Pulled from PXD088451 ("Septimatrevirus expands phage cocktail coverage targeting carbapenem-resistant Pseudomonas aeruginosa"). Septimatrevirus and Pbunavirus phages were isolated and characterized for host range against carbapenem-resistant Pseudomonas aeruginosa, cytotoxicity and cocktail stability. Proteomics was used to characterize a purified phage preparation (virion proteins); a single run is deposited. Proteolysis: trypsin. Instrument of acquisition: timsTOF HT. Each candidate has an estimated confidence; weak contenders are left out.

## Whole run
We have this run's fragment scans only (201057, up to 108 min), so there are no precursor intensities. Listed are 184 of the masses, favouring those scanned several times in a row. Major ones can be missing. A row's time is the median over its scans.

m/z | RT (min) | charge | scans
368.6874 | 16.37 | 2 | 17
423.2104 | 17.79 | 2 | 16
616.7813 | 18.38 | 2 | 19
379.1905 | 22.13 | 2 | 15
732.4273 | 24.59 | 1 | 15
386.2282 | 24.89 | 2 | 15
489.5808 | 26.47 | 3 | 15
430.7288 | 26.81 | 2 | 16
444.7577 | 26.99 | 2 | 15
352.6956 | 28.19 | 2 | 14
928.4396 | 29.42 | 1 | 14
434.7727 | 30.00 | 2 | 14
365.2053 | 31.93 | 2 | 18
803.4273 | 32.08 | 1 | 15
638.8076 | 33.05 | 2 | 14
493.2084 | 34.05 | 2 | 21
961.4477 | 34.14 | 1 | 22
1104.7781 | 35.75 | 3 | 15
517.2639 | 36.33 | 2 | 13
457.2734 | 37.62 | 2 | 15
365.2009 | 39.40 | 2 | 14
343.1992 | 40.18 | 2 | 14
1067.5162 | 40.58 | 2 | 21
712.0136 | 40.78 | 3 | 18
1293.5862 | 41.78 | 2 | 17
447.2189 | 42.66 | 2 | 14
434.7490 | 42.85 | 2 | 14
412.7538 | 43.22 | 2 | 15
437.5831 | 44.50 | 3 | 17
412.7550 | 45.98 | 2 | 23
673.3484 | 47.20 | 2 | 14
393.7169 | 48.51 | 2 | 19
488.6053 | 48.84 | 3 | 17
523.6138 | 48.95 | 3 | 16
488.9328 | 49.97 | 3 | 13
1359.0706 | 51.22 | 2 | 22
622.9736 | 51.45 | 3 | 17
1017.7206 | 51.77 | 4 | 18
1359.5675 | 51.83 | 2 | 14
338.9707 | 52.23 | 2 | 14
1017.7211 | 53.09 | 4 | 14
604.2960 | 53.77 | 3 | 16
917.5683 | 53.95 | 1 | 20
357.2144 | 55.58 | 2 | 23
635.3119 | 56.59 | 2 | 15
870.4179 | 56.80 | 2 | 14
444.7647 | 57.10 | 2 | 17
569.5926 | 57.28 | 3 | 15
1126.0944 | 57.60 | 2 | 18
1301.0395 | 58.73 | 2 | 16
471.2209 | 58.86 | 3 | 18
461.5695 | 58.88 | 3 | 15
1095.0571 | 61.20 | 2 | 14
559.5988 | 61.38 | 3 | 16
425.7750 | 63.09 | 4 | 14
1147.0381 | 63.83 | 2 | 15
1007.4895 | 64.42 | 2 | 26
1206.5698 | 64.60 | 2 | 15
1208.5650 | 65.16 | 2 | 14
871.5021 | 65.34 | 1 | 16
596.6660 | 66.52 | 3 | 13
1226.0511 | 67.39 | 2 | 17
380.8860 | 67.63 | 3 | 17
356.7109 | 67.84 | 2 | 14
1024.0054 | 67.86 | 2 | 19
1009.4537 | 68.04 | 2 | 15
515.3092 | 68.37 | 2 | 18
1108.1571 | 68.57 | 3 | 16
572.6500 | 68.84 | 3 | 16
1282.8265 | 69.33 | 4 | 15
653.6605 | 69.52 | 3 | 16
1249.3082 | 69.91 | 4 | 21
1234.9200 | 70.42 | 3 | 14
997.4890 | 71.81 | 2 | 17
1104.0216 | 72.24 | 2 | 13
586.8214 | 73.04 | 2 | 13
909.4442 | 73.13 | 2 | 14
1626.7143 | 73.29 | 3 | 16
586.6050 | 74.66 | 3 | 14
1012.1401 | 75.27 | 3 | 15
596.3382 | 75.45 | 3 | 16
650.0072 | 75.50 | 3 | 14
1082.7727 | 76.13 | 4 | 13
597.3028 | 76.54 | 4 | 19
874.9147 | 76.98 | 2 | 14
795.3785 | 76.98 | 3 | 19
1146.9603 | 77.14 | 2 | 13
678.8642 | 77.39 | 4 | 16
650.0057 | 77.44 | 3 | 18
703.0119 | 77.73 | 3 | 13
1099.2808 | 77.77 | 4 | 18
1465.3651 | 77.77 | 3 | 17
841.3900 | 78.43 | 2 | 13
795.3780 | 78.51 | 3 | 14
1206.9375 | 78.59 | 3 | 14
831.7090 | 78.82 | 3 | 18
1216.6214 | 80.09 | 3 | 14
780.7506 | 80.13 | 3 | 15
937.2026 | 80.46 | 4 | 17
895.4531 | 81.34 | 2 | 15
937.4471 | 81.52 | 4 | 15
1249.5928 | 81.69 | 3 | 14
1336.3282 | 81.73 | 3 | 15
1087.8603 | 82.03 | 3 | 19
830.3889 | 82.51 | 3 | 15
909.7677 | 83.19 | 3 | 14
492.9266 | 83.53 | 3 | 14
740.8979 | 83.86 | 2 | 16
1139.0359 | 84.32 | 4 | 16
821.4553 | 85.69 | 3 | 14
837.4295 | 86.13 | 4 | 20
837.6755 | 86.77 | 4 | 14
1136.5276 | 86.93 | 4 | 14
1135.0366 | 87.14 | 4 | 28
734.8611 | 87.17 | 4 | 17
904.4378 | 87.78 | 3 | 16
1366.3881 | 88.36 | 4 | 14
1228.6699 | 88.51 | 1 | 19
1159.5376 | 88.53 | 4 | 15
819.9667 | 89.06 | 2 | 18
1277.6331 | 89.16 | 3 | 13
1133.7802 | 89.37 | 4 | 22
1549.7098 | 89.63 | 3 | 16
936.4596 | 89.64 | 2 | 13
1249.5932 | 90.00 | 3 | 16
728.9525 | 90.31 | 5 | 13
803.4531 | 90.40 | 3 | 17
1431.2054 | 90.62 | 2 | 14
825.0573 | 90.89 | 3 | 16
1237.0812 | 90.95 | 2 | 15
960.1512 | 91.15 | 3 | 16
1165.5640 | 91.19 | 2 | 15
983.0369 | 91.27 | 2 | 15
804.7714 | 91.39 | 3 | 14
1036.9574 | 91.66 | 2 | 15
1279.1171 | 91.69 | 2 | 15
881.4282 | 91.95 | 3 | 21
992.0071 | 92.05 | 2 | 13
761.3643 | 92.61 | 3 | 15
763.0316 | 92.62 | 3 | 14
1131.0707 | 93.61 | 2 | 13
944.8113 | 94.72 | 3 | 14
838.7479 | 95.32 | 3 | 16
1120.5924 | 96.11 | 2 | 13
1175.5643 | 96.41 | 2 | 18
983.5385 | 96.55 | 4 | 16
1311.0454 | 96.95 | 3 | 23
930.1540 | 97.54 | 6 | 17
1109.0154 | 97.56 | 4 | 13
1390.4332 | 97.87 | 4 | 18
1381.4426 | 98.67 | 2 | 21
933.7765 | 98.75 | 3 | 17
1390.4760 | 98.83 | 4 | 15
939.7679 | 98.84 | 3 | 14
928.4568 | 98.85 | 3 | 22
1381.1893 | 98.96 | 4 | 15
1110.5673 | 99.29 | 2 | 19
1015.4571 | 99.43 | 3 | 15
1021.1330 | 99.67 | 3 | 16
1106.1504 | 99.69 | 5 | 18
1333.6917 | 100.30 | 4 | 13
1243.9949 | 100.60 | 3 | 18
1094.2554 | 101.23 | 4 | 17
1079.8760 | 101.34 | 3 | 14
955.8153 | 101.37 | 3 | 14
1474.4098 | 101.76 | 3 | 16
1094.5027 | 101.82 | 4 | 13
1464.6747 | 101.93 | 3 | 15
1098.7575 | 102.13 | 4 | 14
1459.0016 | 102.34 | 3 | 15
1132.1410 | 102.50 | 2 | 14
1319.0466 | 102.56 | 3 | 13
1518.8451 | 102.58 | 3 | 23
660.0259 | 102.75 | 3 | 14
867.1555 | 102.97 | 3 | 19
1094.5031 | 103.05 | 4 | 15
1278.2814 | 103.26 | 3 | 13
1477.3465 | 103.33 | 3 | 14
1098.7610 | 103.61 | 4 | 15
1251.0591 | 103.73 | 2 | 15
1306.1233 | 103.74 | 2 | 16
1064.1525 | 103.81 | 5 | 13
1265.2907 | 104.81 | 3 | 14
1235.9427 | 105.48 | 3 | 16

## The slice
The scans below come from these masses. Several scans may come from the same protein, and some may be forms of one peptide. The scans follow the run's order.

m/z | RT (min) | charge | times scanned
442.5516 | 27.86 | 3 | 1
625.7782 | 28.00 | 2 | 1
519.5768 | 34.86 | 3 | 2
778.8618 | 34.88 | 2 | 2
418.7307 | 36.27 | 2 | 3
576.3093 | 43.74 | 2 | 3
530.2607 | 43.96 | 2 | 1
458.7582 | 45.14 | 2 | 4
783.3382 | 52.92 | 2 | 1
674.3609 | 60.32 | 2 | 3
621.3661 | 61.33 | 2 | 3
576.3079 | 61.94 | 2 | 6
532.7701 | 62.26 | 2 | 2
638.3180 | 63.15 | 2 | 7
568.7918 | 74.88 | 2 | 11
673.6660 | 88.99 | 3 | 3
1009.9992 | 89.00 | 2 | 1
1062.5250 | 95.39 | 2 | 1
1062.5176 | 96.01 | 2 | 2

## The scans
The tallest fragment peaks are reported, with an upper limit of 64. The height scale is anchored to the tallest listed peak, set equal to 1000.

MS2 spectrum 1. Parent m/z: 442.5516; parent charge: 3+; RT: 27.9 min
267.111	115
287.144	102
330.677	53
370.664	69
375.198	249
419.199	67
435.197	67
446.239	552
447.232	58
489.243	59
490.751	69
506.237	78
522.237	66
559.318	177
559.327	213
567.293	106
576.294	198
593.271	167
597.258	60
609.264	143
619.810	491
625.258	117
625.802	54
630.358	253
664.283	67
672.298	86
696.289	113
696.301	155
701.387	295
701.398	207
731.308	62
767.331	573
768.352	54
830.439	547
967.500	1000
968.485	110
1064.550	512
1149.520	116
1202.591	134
Candidate peptides:
- SSSPHEAAIAAER - near certain, 99%
Annotation: y3 = 375.20; y4 = 446.24; y5 = 559.32; y6 = 630.36; y7 = 701.40; y8 = 830.44; y9 = 967.50; y10 = 1064.55; y11++ = 576.29; y12++ = 619.81; b6 = 625.26; b7 = 696.29; b8 = 767.33; y11-H2O++ = 567.29; internal HE = 267.11; internal PHEA = 435.20; internal PHEAA = 506.24

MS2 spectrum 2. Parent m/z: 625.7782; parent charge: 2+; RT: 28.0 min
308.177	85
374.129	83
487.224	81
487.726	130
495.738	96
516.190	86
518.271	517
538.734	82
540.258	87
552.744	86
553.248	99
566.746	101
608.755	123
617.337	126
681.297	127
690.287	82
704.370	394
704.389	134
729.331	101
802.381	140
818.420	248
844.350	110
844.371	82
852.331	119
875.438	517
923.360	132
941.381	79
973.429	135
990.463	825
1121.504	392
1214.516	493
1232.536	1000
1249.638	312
Candidate peptides:
- EMDGNSVHAYK - near certain, 99%
Annotation: y4 = 518.27; y5 = 617.34; y6 = 704.37; y7 = 818.42; y8 = 875.44; y9 = 990.46; y9++ = 495.74; y10 = 1121.50; b9 = 941.38; y9-NH3 = 973.43; y9-NH3++ = 487.22; y10-NH3++ = 552.74; b8-H2O = 852.33; b9-H2O = 923.36; internal DGNS = 374.13; y10-NH3++ isotope = 553.25

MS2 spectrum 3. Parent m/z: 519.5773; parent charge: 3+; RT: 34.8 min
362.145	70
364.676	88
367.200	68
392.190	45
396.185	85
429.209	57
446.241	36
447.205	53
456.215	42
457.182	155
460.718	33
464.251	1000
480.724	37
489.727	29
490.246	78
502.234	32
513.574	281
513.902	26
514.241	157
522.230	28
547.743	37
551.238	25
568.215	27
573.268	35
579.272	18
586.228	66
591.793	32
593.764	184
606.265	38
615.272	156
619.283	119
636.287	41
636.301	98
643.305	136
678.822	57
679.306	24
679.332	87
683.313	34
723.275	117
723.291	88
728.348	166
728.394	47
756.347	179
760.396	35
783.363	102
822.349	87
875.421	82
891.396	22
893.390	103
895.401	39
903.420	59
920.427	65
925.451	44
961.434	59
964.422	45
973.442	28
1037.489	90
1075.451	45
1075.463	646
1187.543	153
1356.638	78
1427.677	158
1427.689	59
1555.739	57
Candidate peptides:
- EAAVHEHFGDPGYK - near certain, 99%
Annotation: y3 = 367.20; y4 = 464.25; y5 = 579.27; y6 = 636.30; y7 = 783.36; y7++ = 392.19; y8 = 920.43; y8++ = 460.72; y10++ = 593.76; y11++ = 643.31; y12 = 1356.64; y12++ = 678.82; y13 = 1427.68; b9++ = 489.73; y4-H2O = 446.24; b5-H2O = 490.25; b6-H2O = 619.28; b7-H2O = 756.35; b8-H2O = 903.42; b9-H2O++ = 480.72; b10-H2O = 1075.46; b12-H2O++ = 615.27; parent-H2O+++ = 513.57; parent-NH3+++ = 513.90; internal HFGD = 457.18; internal HEHF = 551.24

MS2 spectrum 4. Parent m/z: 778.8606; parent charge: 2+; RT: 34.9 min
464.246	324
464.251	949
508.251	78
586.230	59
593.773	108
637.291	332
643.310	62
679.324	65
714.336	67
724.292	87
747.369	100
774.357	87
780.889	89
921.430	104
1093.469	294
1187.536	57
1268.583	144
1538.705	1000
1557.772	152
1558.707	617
Same neutral mass as scan 3, at another charge and at about the same time. The peaks in common include scan 3's y4, y10++ and y11++.
Candidate peptides:
- EAAVHEHFGDPGYK - near certain, 99%
Annotation: y4 = 464.25; y10++ = 593.77; y11++ = 643.31; y13++ = 714.34; b5 = 508.25; b6 = 637.29; b7 = 774.36; b8 = 921.43; b10 = 1093.47; y11-NH3 = 1268.58

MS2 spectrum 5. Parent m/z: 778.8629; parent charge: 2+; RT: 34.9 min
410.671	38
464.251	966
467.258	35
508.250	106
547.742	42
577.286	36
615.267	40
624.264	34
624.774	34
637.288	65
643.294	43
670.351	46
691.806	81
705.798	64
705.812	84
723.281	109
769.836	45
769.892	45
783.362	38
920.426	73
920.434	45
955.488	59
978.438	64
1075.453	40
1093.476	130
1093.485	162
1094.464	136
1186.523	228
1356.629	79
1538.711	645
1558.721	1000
The same neutral mass as scan 3, in a different charge state and at about the same time. Recurring here: scan 3's y4, y7, y8, y11++ and y12.
Candidate peptides:
- EAAVHEHFGDPGYK - near certain, 99%
Annotation: y4 = 464.25; y7 = 783.36; y8 = 920.43; y10 = 1186.52; y11++ = 643.29; y12 = 1356.63; b5 = 508.25; b6 = 637.29; b9 = 978.44; b10 = 1093.48; b12++ = 624.26; b13++ = 705.81; b10-H2O = 1075.45; b12-H2O++ = 615.27

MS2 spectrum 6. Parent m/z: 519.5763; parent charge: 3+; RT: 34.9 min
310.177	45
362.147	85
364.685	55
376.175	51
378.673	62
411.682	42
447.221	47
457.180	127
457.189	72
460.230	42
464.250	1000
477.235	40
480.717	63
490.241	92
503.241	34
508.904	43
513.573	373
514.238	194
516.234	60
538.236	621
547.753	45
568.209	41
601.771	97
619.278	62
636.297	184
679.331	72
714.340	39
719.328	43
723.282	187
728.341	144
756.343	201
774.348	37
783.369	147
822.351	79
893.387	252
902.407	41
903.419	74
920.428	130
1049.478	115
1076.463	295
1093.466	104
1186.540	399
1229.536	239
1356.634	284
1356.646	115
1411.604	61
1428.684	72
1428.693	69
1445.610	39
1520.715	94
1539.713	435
The same neutral mass as scan 4, in a different charge state and at about the same time. The peaks in common include scan 4's b7, b10, y4 and y13++.
Candidate peptides:
- EAAVHEHFGDPGYK - near certain, 99%
Annotation: y2 = 310.18; y4 = 464.25; y6 = 636.30; y7 = 783.37; y8 = 920.43; y9 = 1049.48; y10 = 1186.54; y12 = 1356.63; y13++ = 714.34; b7 = 774.35; b10 = 1093.47; y4-NH3 = 447.22; y8-H2O = 902.41; y9-H2O++ = 516.23; b5-H2O = 490.24; b6-H2O = 619.28; b7-H2O = 756.34; b7-H2O++ = 378.67; b8-H2O = 903.42; b9-H2O++ = 480.72; b10-H2O++ = 538.24; b12-H2O = 1229.54; parent-H2O+++ = 513.57; internal HFGD = 457.18; internal VHEH = 503.24

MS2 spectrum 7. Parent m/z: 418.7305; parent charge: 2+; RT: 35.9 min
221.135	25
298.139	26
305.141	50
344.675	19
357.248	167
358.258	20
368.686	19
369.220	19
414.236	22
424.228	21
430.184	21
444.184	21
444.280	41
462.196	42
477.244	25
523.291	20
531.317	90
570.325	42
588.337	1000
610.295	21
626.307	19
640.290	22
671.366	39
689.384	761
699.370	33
Candidate peptides:
- FTGSSPLK - near certain, 99%
Annotation: y3 = 357.25; y4 = 444.28; y5 = 531.32; y6 = 588.34; y7 = 689.38; y6-H2O = 570.33; y7-H2O = 671.37; b5-H2O = 462.20

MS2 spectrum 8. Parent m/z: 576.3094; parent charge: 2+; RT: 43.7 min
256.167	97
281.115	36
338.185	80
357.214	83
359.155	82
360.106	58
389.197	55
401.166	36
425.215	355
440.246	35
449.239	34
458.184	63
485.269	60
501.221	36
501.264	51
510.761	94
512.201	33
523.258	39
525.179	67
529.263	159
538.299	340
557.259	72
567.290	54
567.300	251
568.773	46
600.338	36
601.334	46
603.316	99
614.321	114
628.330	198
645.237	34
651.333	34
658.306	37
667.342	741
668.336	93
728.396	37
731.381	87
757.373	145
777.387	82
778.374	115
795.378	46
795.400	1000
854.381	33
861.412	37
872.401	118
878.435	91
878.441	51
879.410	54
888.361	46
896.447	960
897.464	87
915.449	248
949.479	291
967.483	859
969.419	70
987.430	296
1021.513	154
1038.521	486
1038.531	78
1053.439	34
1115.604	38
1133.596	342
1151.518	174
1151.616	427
Candidate peptides:
- LAATQEISYR - near certain, 99%
Annotation: y2 = 338.19; y3 = 425.22; y4 = 538.30; y5 = 667.34; y6 = 795.40; y7 = 896.45; y8 = 967.48; y9 = 1038.52; b3 = 256.17; b4 = 357.21; b5 = 485.27; b6 = 614.32; y6-H2O = 777.39; y6-NH3 = 778.37; y6-H2O++ = 389.20; y7-H2O = 878.44; y8-H2O = 949.48; y9-H2O++ = 510.76; parent-H2O++ = 567.30; internal TQE = 359.16
Probable co-eluting peptide: VKDGEVEDDF (2+), giving y2 = 281.12; b5 = 529.26; b6 = 628.33; b7 = 757.37; b8 = 872.40; b9 = 987.43; y9 = 1053.44

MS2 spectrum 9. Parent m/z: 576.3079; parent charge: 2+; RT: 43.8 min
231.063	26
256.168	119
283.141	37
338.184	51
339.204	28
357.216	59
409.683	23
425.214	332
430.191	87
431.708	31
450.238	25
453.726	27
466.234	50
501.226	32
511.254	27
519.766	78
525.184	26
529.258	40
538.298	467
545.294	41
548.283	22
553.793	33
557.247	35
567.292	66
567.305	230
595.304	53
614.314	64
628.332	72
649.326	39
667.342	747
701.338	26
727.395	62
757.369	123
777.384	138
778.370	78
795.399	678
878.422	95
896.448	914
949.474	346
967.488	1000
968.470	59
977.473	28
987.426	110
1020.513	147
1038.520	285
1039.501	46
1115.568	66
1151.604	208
The same precursor as scan 8 and at about the same time. Recurring here: that scan's y2, y3, y4, y5, y6, y7, y8 and y9.
Candidate peptides:
- LAATQEISYR - near certain, 99%
Annotation: y2 = 338.18; y3 = 425.21; y4 = 538.30; y5 = 667.34; y6 = 795.40; y7 = 896.45; y8 = 967.49; y9 = 1038.52; y9++ = 519.77; b3 = 256.17; b4 = 357.22; b6 = 614.31; b7 = 727.40; y5-H2O = 649.33; y6-H2O = 777.38; y6-NH3 = 778.37; y8-H2O = 949.47; y9-H2O = 1020.51; y9-NH3++ = 511.25; b4-H2O = 339.20; parent-H2O++ = 567.31; parent = 1151.60; internal ATQE = 430.19
Probable co-eluting peptide: VKDGEVEDDF (2+), giving y4 = 525.18; b5 = 529.26; b6 = 628.33; b7 = 757.37; b9 = 987.43

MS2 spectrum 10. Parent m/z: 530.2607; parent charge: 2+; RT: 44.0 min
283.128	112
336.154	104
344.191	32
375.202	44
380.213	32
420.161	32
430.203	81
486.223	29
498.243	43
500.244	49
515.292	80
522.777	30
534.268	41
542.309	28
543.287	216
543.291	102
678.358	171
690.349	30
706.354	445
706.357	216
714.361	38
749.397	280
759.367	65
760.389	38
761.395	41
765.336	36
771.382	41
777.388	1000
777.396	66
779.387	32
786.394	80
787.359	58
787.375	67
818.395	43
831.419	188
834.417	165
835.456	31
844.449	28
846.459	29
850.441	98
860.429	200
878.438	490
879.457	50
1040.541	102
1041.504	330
Candidate peptides:
- SRGELYATY - near certain, 99%
Annotation: y2 = 283.13; y6 = 759.37; b4 = 430.20; b5 = 543.29; b6 = 706.35; b7 = 777.39; b8 = 878.44; y3-H2O = 336.15; b8-H2O = 860.43; a5 = 515.29; a6 = 678.36; a7 = 749.40; a8 = 850.44

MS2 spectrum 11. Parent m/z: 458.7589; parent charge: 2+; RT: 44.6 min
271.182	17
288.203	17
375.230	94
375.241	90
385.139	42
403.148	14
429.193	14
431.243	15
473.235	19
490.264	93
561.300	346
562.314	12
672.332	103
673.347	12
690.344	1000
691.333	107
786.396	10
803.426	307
Candidate peptides:
- LLEADSIR - near certain, 99%
Annotation: y2 = 288.20; y4 = 490.26; y5 = 561.30; y6 = 690.34; y7 = 803.43; y4-NH3 = 473.24; y6-H2O = 672.33; y7-NH3 = 786.40; internal EADS = 403.15

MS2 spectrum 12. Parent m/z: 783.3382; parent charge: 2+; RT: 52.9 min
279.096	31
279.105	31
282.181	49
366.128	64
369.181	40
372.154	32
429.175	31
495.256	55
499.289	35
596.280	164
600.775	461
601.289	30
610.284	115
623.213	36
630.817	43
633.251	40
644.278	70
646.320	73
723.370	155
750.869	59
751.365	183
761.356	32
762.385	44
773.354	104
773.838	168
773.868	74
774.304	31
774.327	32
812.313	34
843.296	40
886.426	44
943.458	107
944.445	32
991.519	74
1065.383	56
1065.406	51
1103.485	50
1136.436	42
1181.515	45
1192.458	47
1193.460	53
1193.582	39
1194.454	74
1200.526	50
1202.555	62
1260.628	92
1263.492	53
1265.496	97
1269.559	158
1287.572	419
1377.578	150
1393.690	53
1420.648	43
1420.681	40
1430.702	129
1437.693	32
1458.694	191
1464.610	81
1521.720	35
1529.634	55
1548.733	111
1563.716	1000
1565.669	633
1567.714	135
Candidate peptides:
- YDSPC[Carbamidomethyl]GYLDYQGK - near certain, 99%
Annotation: y4 = 495.26; y5 = 610.28; y6 = 723.37; y7 = 886.43; y8 = 943.46; y9 = 1103.49; y10 = 1200.53; y10++ = 600.78; y11 = 1287.57; y11++ = 644.28; b2 = 279.10; b3 = 366.13; b5 = 623.21; b7 = 843.30; y11-H2O = 1269.56; parent-H2O++ = 774.33

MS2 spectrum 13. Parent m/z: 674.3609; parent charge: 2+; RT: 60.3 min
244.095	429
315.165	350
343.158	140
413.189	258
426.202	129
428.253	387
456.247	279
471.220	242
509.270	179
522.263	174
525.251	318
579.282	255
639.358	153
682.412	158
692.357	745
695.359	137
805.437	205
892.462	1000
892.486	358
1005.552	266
Candidate peptides:
- AGDVISIIGSSGSGK - very likely, 90%
Annotation: y7 = 579.28; y8 = 692.36; y9 = 805.44; y10 = 892.46; y11 = 1005.55; b3 = 244.10; b4 = 343.16; b5 = 456.25; a4 = 315.17

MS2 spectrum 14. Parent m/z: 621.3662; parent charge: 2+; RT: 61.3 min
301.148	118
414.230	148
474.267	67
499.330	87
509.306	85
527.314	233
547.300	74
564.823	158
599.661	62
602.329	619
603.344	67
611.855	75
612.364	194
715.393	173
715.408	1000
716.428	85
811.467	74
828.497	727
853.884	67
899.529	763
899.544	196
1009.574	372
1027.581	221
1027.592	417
Candidate peptides:
- ITQAIIQDAIR - toss-up, 50%
- LTQAIIQDAIR - toss-up, 50%
Leucine and isoleucine cannot be told apart here.
Annotation for the leading candidate: y4 = 474.27; y5 = 602.33; y6 = 715.41; y7 = 828.50; y8 = 899.53; y9 = 1027.59; y10++ = 564.82; b4 = 414.23; b5 = 527.31; y7-NH3 = 811.47; y9-H2O = 1009.57; b5-H2O = 509.31; parent-H2O++ = 612.36; internal TQA = 301.15

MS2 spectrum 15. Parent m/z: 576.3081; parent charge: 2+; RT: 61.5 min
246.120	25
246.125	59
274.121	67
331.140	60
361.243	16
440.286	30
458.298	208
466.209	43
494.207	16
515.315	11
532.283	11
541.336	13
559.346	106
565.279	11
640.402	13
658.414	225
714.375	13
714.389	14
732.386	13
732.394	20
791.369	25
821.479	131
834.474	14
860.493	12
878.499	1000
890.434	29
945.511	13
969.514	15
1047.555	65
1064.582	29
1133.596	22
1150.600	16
Candidate peptides:
- SWGYVTPTLK - near certain, 99%
Annotation: y3 = 361.24; y4 = 458.30; y5 = 559.35; y6 = 658.41; y7 = 821.48; y8 = 878.50; y9 = 1064.58; b2 = 274.12; b3 = 331.14; b4 = 494.21; b7 = 791.37; y4-H2O = 440.29; y5-H2O = 541.34; y6-H2O = 640.40; y8-H2O = 860.49; y9-NH3 = 1047.56; a2 = 246.13; a4 = 466.21

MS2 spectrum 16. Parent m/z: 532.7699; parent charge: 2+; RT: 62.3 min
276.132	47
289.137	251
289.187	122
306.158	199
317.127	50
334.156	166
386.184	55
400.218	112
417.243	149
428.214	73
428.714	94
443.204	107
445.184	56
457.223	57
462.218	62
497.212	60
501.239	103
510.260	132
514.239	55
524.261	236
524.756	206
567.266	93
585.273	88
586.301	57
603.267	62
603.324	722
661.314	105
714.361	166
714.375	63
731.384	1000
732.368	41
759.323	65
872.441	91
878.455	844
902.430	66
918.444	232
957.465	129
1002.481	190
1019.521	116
Candidate peptides:
- WFQWQAAK - near certain, 99%
Annotation: y3 = 289.19; y4 = 417.24; y5 = 603.32; y6 = 731.38; y7 = 878.46; b2 = 334.16; b3 = 462.22; y4-NH3 = 400.22; y5-NH3 = 586.30; y6-NH3 = 714.36; b3-NH3 = 445.18; b5-NH3 = 759.32; a2 = 306.16; parent-NH3++ = 524.26; internal WQA = 386.18; internal QWQ = 443.20; internal WQAA = 457.22; internal QWQA = 514.24

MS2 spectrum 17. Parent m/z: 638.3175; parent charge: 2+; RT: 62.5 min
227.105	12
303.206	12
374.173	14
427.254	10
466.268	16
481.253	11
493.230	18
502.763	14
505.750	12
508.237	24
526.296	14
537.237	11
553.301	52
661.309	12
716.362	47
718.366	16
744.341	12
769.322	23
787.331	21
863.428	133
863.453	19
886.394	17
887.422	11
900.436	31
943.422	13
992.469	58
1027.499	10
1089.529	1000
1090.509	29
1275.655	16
Candidate peptides:
- SVPEFYSYVGK - near certain, 99%
Annotation: y3 = 303.21; y4 = 466.27; y5 = 553.30; y6 = 716.36; y7 = 863.43; y8 = 992.47; y9 = 1089.53; internal PE = 227.11; internal PEF = 374.17; internal PEFY = 537.24; internal PEFYSY = 787.33

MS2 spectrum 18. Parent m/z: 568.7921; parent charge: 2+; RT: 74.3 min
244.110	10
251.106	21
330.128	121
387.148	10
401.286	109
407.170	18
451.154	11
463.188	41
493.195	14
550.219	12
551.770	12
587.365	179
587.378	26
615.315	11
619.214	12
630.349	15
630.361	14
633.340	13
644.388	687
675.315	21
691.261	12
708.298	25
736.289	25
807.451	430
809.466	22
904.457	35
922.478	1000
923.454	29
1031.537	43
Candidate peptides:
- DVDYGWIIR - near certain, 99%
Annotation: y3 = 401.29; y4 = 587.37; y5 = 644.39; y6 = 807.45; y7 = 922.48; b3 = 330.13; b4 = 493.20; b5 = 550.22; b6 = 736.29; y7-H2O = 904.46; a6 = 708.30; internal YGW = 407.17

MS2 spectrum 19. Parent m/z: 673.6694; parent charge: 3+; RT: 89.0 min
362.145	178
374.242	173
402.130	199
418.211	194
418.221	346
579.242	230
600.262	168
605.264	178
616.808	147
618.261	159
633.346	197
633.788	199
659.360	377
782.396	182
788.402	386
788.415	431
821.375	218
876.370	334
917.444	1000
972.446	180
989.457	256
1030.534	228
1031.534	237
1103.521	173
Candidate peptides:
- YQAESPEALLEEQLGWR - very likely, 90%
Annotation: y3 = 418.22; y5 = 659.36; y6 = 788.40; y7 = 917.44; y8 = 1030.53; b5 = 579.24; b8 = 876.37; b9 = 989.46; y8 isotope = 1031.53

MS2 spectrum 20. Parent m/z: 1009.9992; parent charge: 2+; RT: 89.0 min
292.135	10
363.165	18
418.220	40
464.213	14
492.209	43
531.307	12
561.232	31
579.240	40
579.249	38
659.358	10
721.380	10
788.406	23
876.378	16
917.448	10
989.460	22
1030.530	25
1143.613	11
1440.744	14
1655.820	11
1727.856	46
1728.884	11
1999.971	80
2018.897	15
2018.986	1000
The same neutral mass as scan 19, at another charge and at about the same time. The peaks in common include that scan's b5, b8, b9, y3, y5, y6, y7 and y8.
Candidate peptides:
- YQAESPEALLEEQLGWR - near certain, 99%
Annotation: y3 = 418.22; y4 = 531.31; y5 = 659.36; y6 = 788.41; y7 = 917.45; y8 = 1030.53; y9 = 1143.61; y12 = 1440.74; y15 = 1727.86; b2 = 292.14; b3 = 363.17; b4 = 492.21; b5 = 579.24; b8 = 876.38; b9 = 989.46; b5-H2O = 561.23; a4 = 464.21; parent = 2018.99

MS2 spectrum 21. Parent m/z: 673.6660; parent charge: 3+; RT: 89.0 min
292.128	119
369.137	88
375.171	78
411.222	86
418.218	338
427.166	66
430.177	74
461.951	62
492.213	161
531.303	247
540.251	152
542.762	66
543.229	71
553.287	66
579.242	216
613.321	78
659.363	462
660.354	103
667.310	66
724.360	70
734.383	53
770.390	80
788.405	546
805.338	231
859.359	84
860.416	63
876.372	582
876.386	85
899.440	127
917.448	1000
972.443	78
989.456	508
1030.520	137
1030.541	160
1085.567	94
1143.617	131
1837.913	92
Same neutral mass as scan 20, at another charge and at about the same time. Recurring here: that scan's b9, y3, y4, y5, y6, y7, y8 and y9.
Candidate peptides:
- YQAESPEALLEEQLGWR - near certain, 99%
Annotation: y3 = 418.22; y4 = 531.30; y5 = 659.36; y6 = 788.41; y7 = 917.45; y8 = 1030.54; y9 = 1143.62; b2 = 292.13; b4 = 492.21; b5 = 579.24; b7 = 805.34; b8 = 876.37; b9 = 989.46; y6-H2O = 770.39; y7-H2O = 899.44; y16-H2O = 1837.91; b8-NH3 = 859.36; b9-NH3 = 972.44; internal PEAL = 411.22

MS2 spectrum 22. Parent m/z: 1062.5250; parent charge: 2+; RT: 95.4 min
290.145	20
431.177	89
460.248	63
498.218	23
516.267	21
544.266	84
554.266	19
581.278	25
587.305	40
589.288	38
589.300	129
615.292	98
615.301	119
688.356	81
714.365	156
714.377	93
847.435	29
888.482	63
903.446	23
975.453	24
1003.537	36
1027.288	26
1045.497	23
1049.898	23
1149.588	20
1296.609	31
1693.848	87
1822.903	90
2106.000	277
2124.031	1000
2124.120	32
Candidate peptides:
- SDVELAVNM[Oxidation]FNSLVEAVDR - near certain, 99%
Annotation: y2 = 290.15; y4 = 460.25; y5 = 589.30; y6 = 688.36; y8 = 888.48; y10 = 1149.59; y11 = 1296.61; y15 = 1693.85; y15++ = 847.44; y16 = 1822.90; b4 = 431.18; b5 = 544.27; b6 = 615.30; b7 = 714.37; b9 = 975.45; y16-NH3++ = 903.45; a5 = 516.27; a6 = 587.31; parent = 2124.03

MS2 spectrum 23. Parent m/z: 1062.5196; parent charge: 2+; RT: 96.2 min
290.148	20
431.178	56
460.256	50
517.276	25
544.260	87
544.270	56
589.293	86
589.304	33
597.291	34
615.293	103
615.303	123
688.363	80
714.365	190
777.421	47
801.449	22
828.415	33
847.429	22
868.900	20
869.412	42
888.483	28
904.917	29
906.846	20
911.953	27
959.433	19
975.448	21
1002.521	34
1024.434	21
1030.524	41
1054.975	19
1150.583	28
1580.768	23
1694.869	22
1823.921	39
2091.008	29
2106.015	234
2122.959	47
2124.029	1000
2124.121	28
The same precursor as scan 22. The peaks in common include that scan's b7, b9, y2, y4, y5, y6, y8 and y15++.
Candidate peptides:
- SDVELAVNM[Oxidation]FNSLVEAVDR - near certain, 99%
Annotation: y2 = 290.15; y4 = 460.26; y5 = 589.29; y6 = 688.36; y7 = 801.45; y8 = 888.48; y9 = 1002.52; y14 = 1580.77; y15++ = 847.43; y16++ = 911.95; b4 = 431.18; b5 = 544.26; b6 = 615.30; b7 = 714.37; b8 = 828.42; b9 = 975.45; b6-H2O = 597.29; parent-CH4SO++ = 1030.52; parent = 2124.03

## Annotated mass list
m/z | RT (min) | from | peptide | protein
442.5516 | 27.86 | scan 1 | SSSPHEAAIAAER | Uncharacterized protein (A0A6M4BCZ8)
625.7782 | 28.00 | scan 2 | EMDGNSVHAYK | -
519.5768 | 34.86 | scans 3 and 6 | EAAVHEHFGDPGYK | Uncharacterized protein (A0A6M4BCZ8)
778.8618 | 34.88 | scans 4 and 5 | EAAVHEHFGDPGYK | Uncharacterized protein (A0A6M4BCZ8)
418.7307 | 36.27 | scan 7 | FTGSSPLK | -
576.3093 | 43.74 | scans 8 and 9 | LAATQEISYR | Uncharacterized protein (A0A6M4BCZ8)
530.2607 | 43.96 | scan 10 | SRGELYATY | -
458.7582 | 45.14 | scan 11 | LLEADSIR | -
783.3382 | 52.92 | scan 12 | YDSPC[Carbamidomethyl]GYLDYQGK | -
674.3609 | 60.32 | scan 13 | AGDVISIIGSSGSGK | -
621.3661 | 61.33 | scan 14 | ITQAIIQDAIR (I or L uncertain) | -
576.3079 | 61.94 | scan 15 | SWGYVTPTLK | -
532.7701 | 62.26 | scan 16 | WFQWQAAK | -
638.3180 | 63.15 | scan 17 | SVPEFYSYVGK | -
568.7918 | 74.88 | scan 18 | DVDYGWIIR | -
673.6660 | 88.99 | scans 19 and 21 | YQAESPEALLEEQLGWR | -
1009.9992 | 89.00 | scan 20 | YQAESPEALLEEQLGWR | -
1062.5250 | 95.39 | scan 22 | SDVELAVNM[Oxidation]FNSLVEAVDR | a variant or close relative of Uncharacterized protein (A0A6M4BCZ8)
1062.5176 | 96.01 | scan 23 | SDVELAVNM[Oxidation]FNSLVEAVDR | a variant or close relative of Uncharacterized protein (A0A6M4BCZ8)

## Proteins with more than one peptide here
- Scans 1, 3, 4, 5, 6, 8, 9, 22 and 23: 4 peptides of Uncharacterized protein (A0A6M4BCZ8, Pseudomonas phage Epa15) or of its close relatives.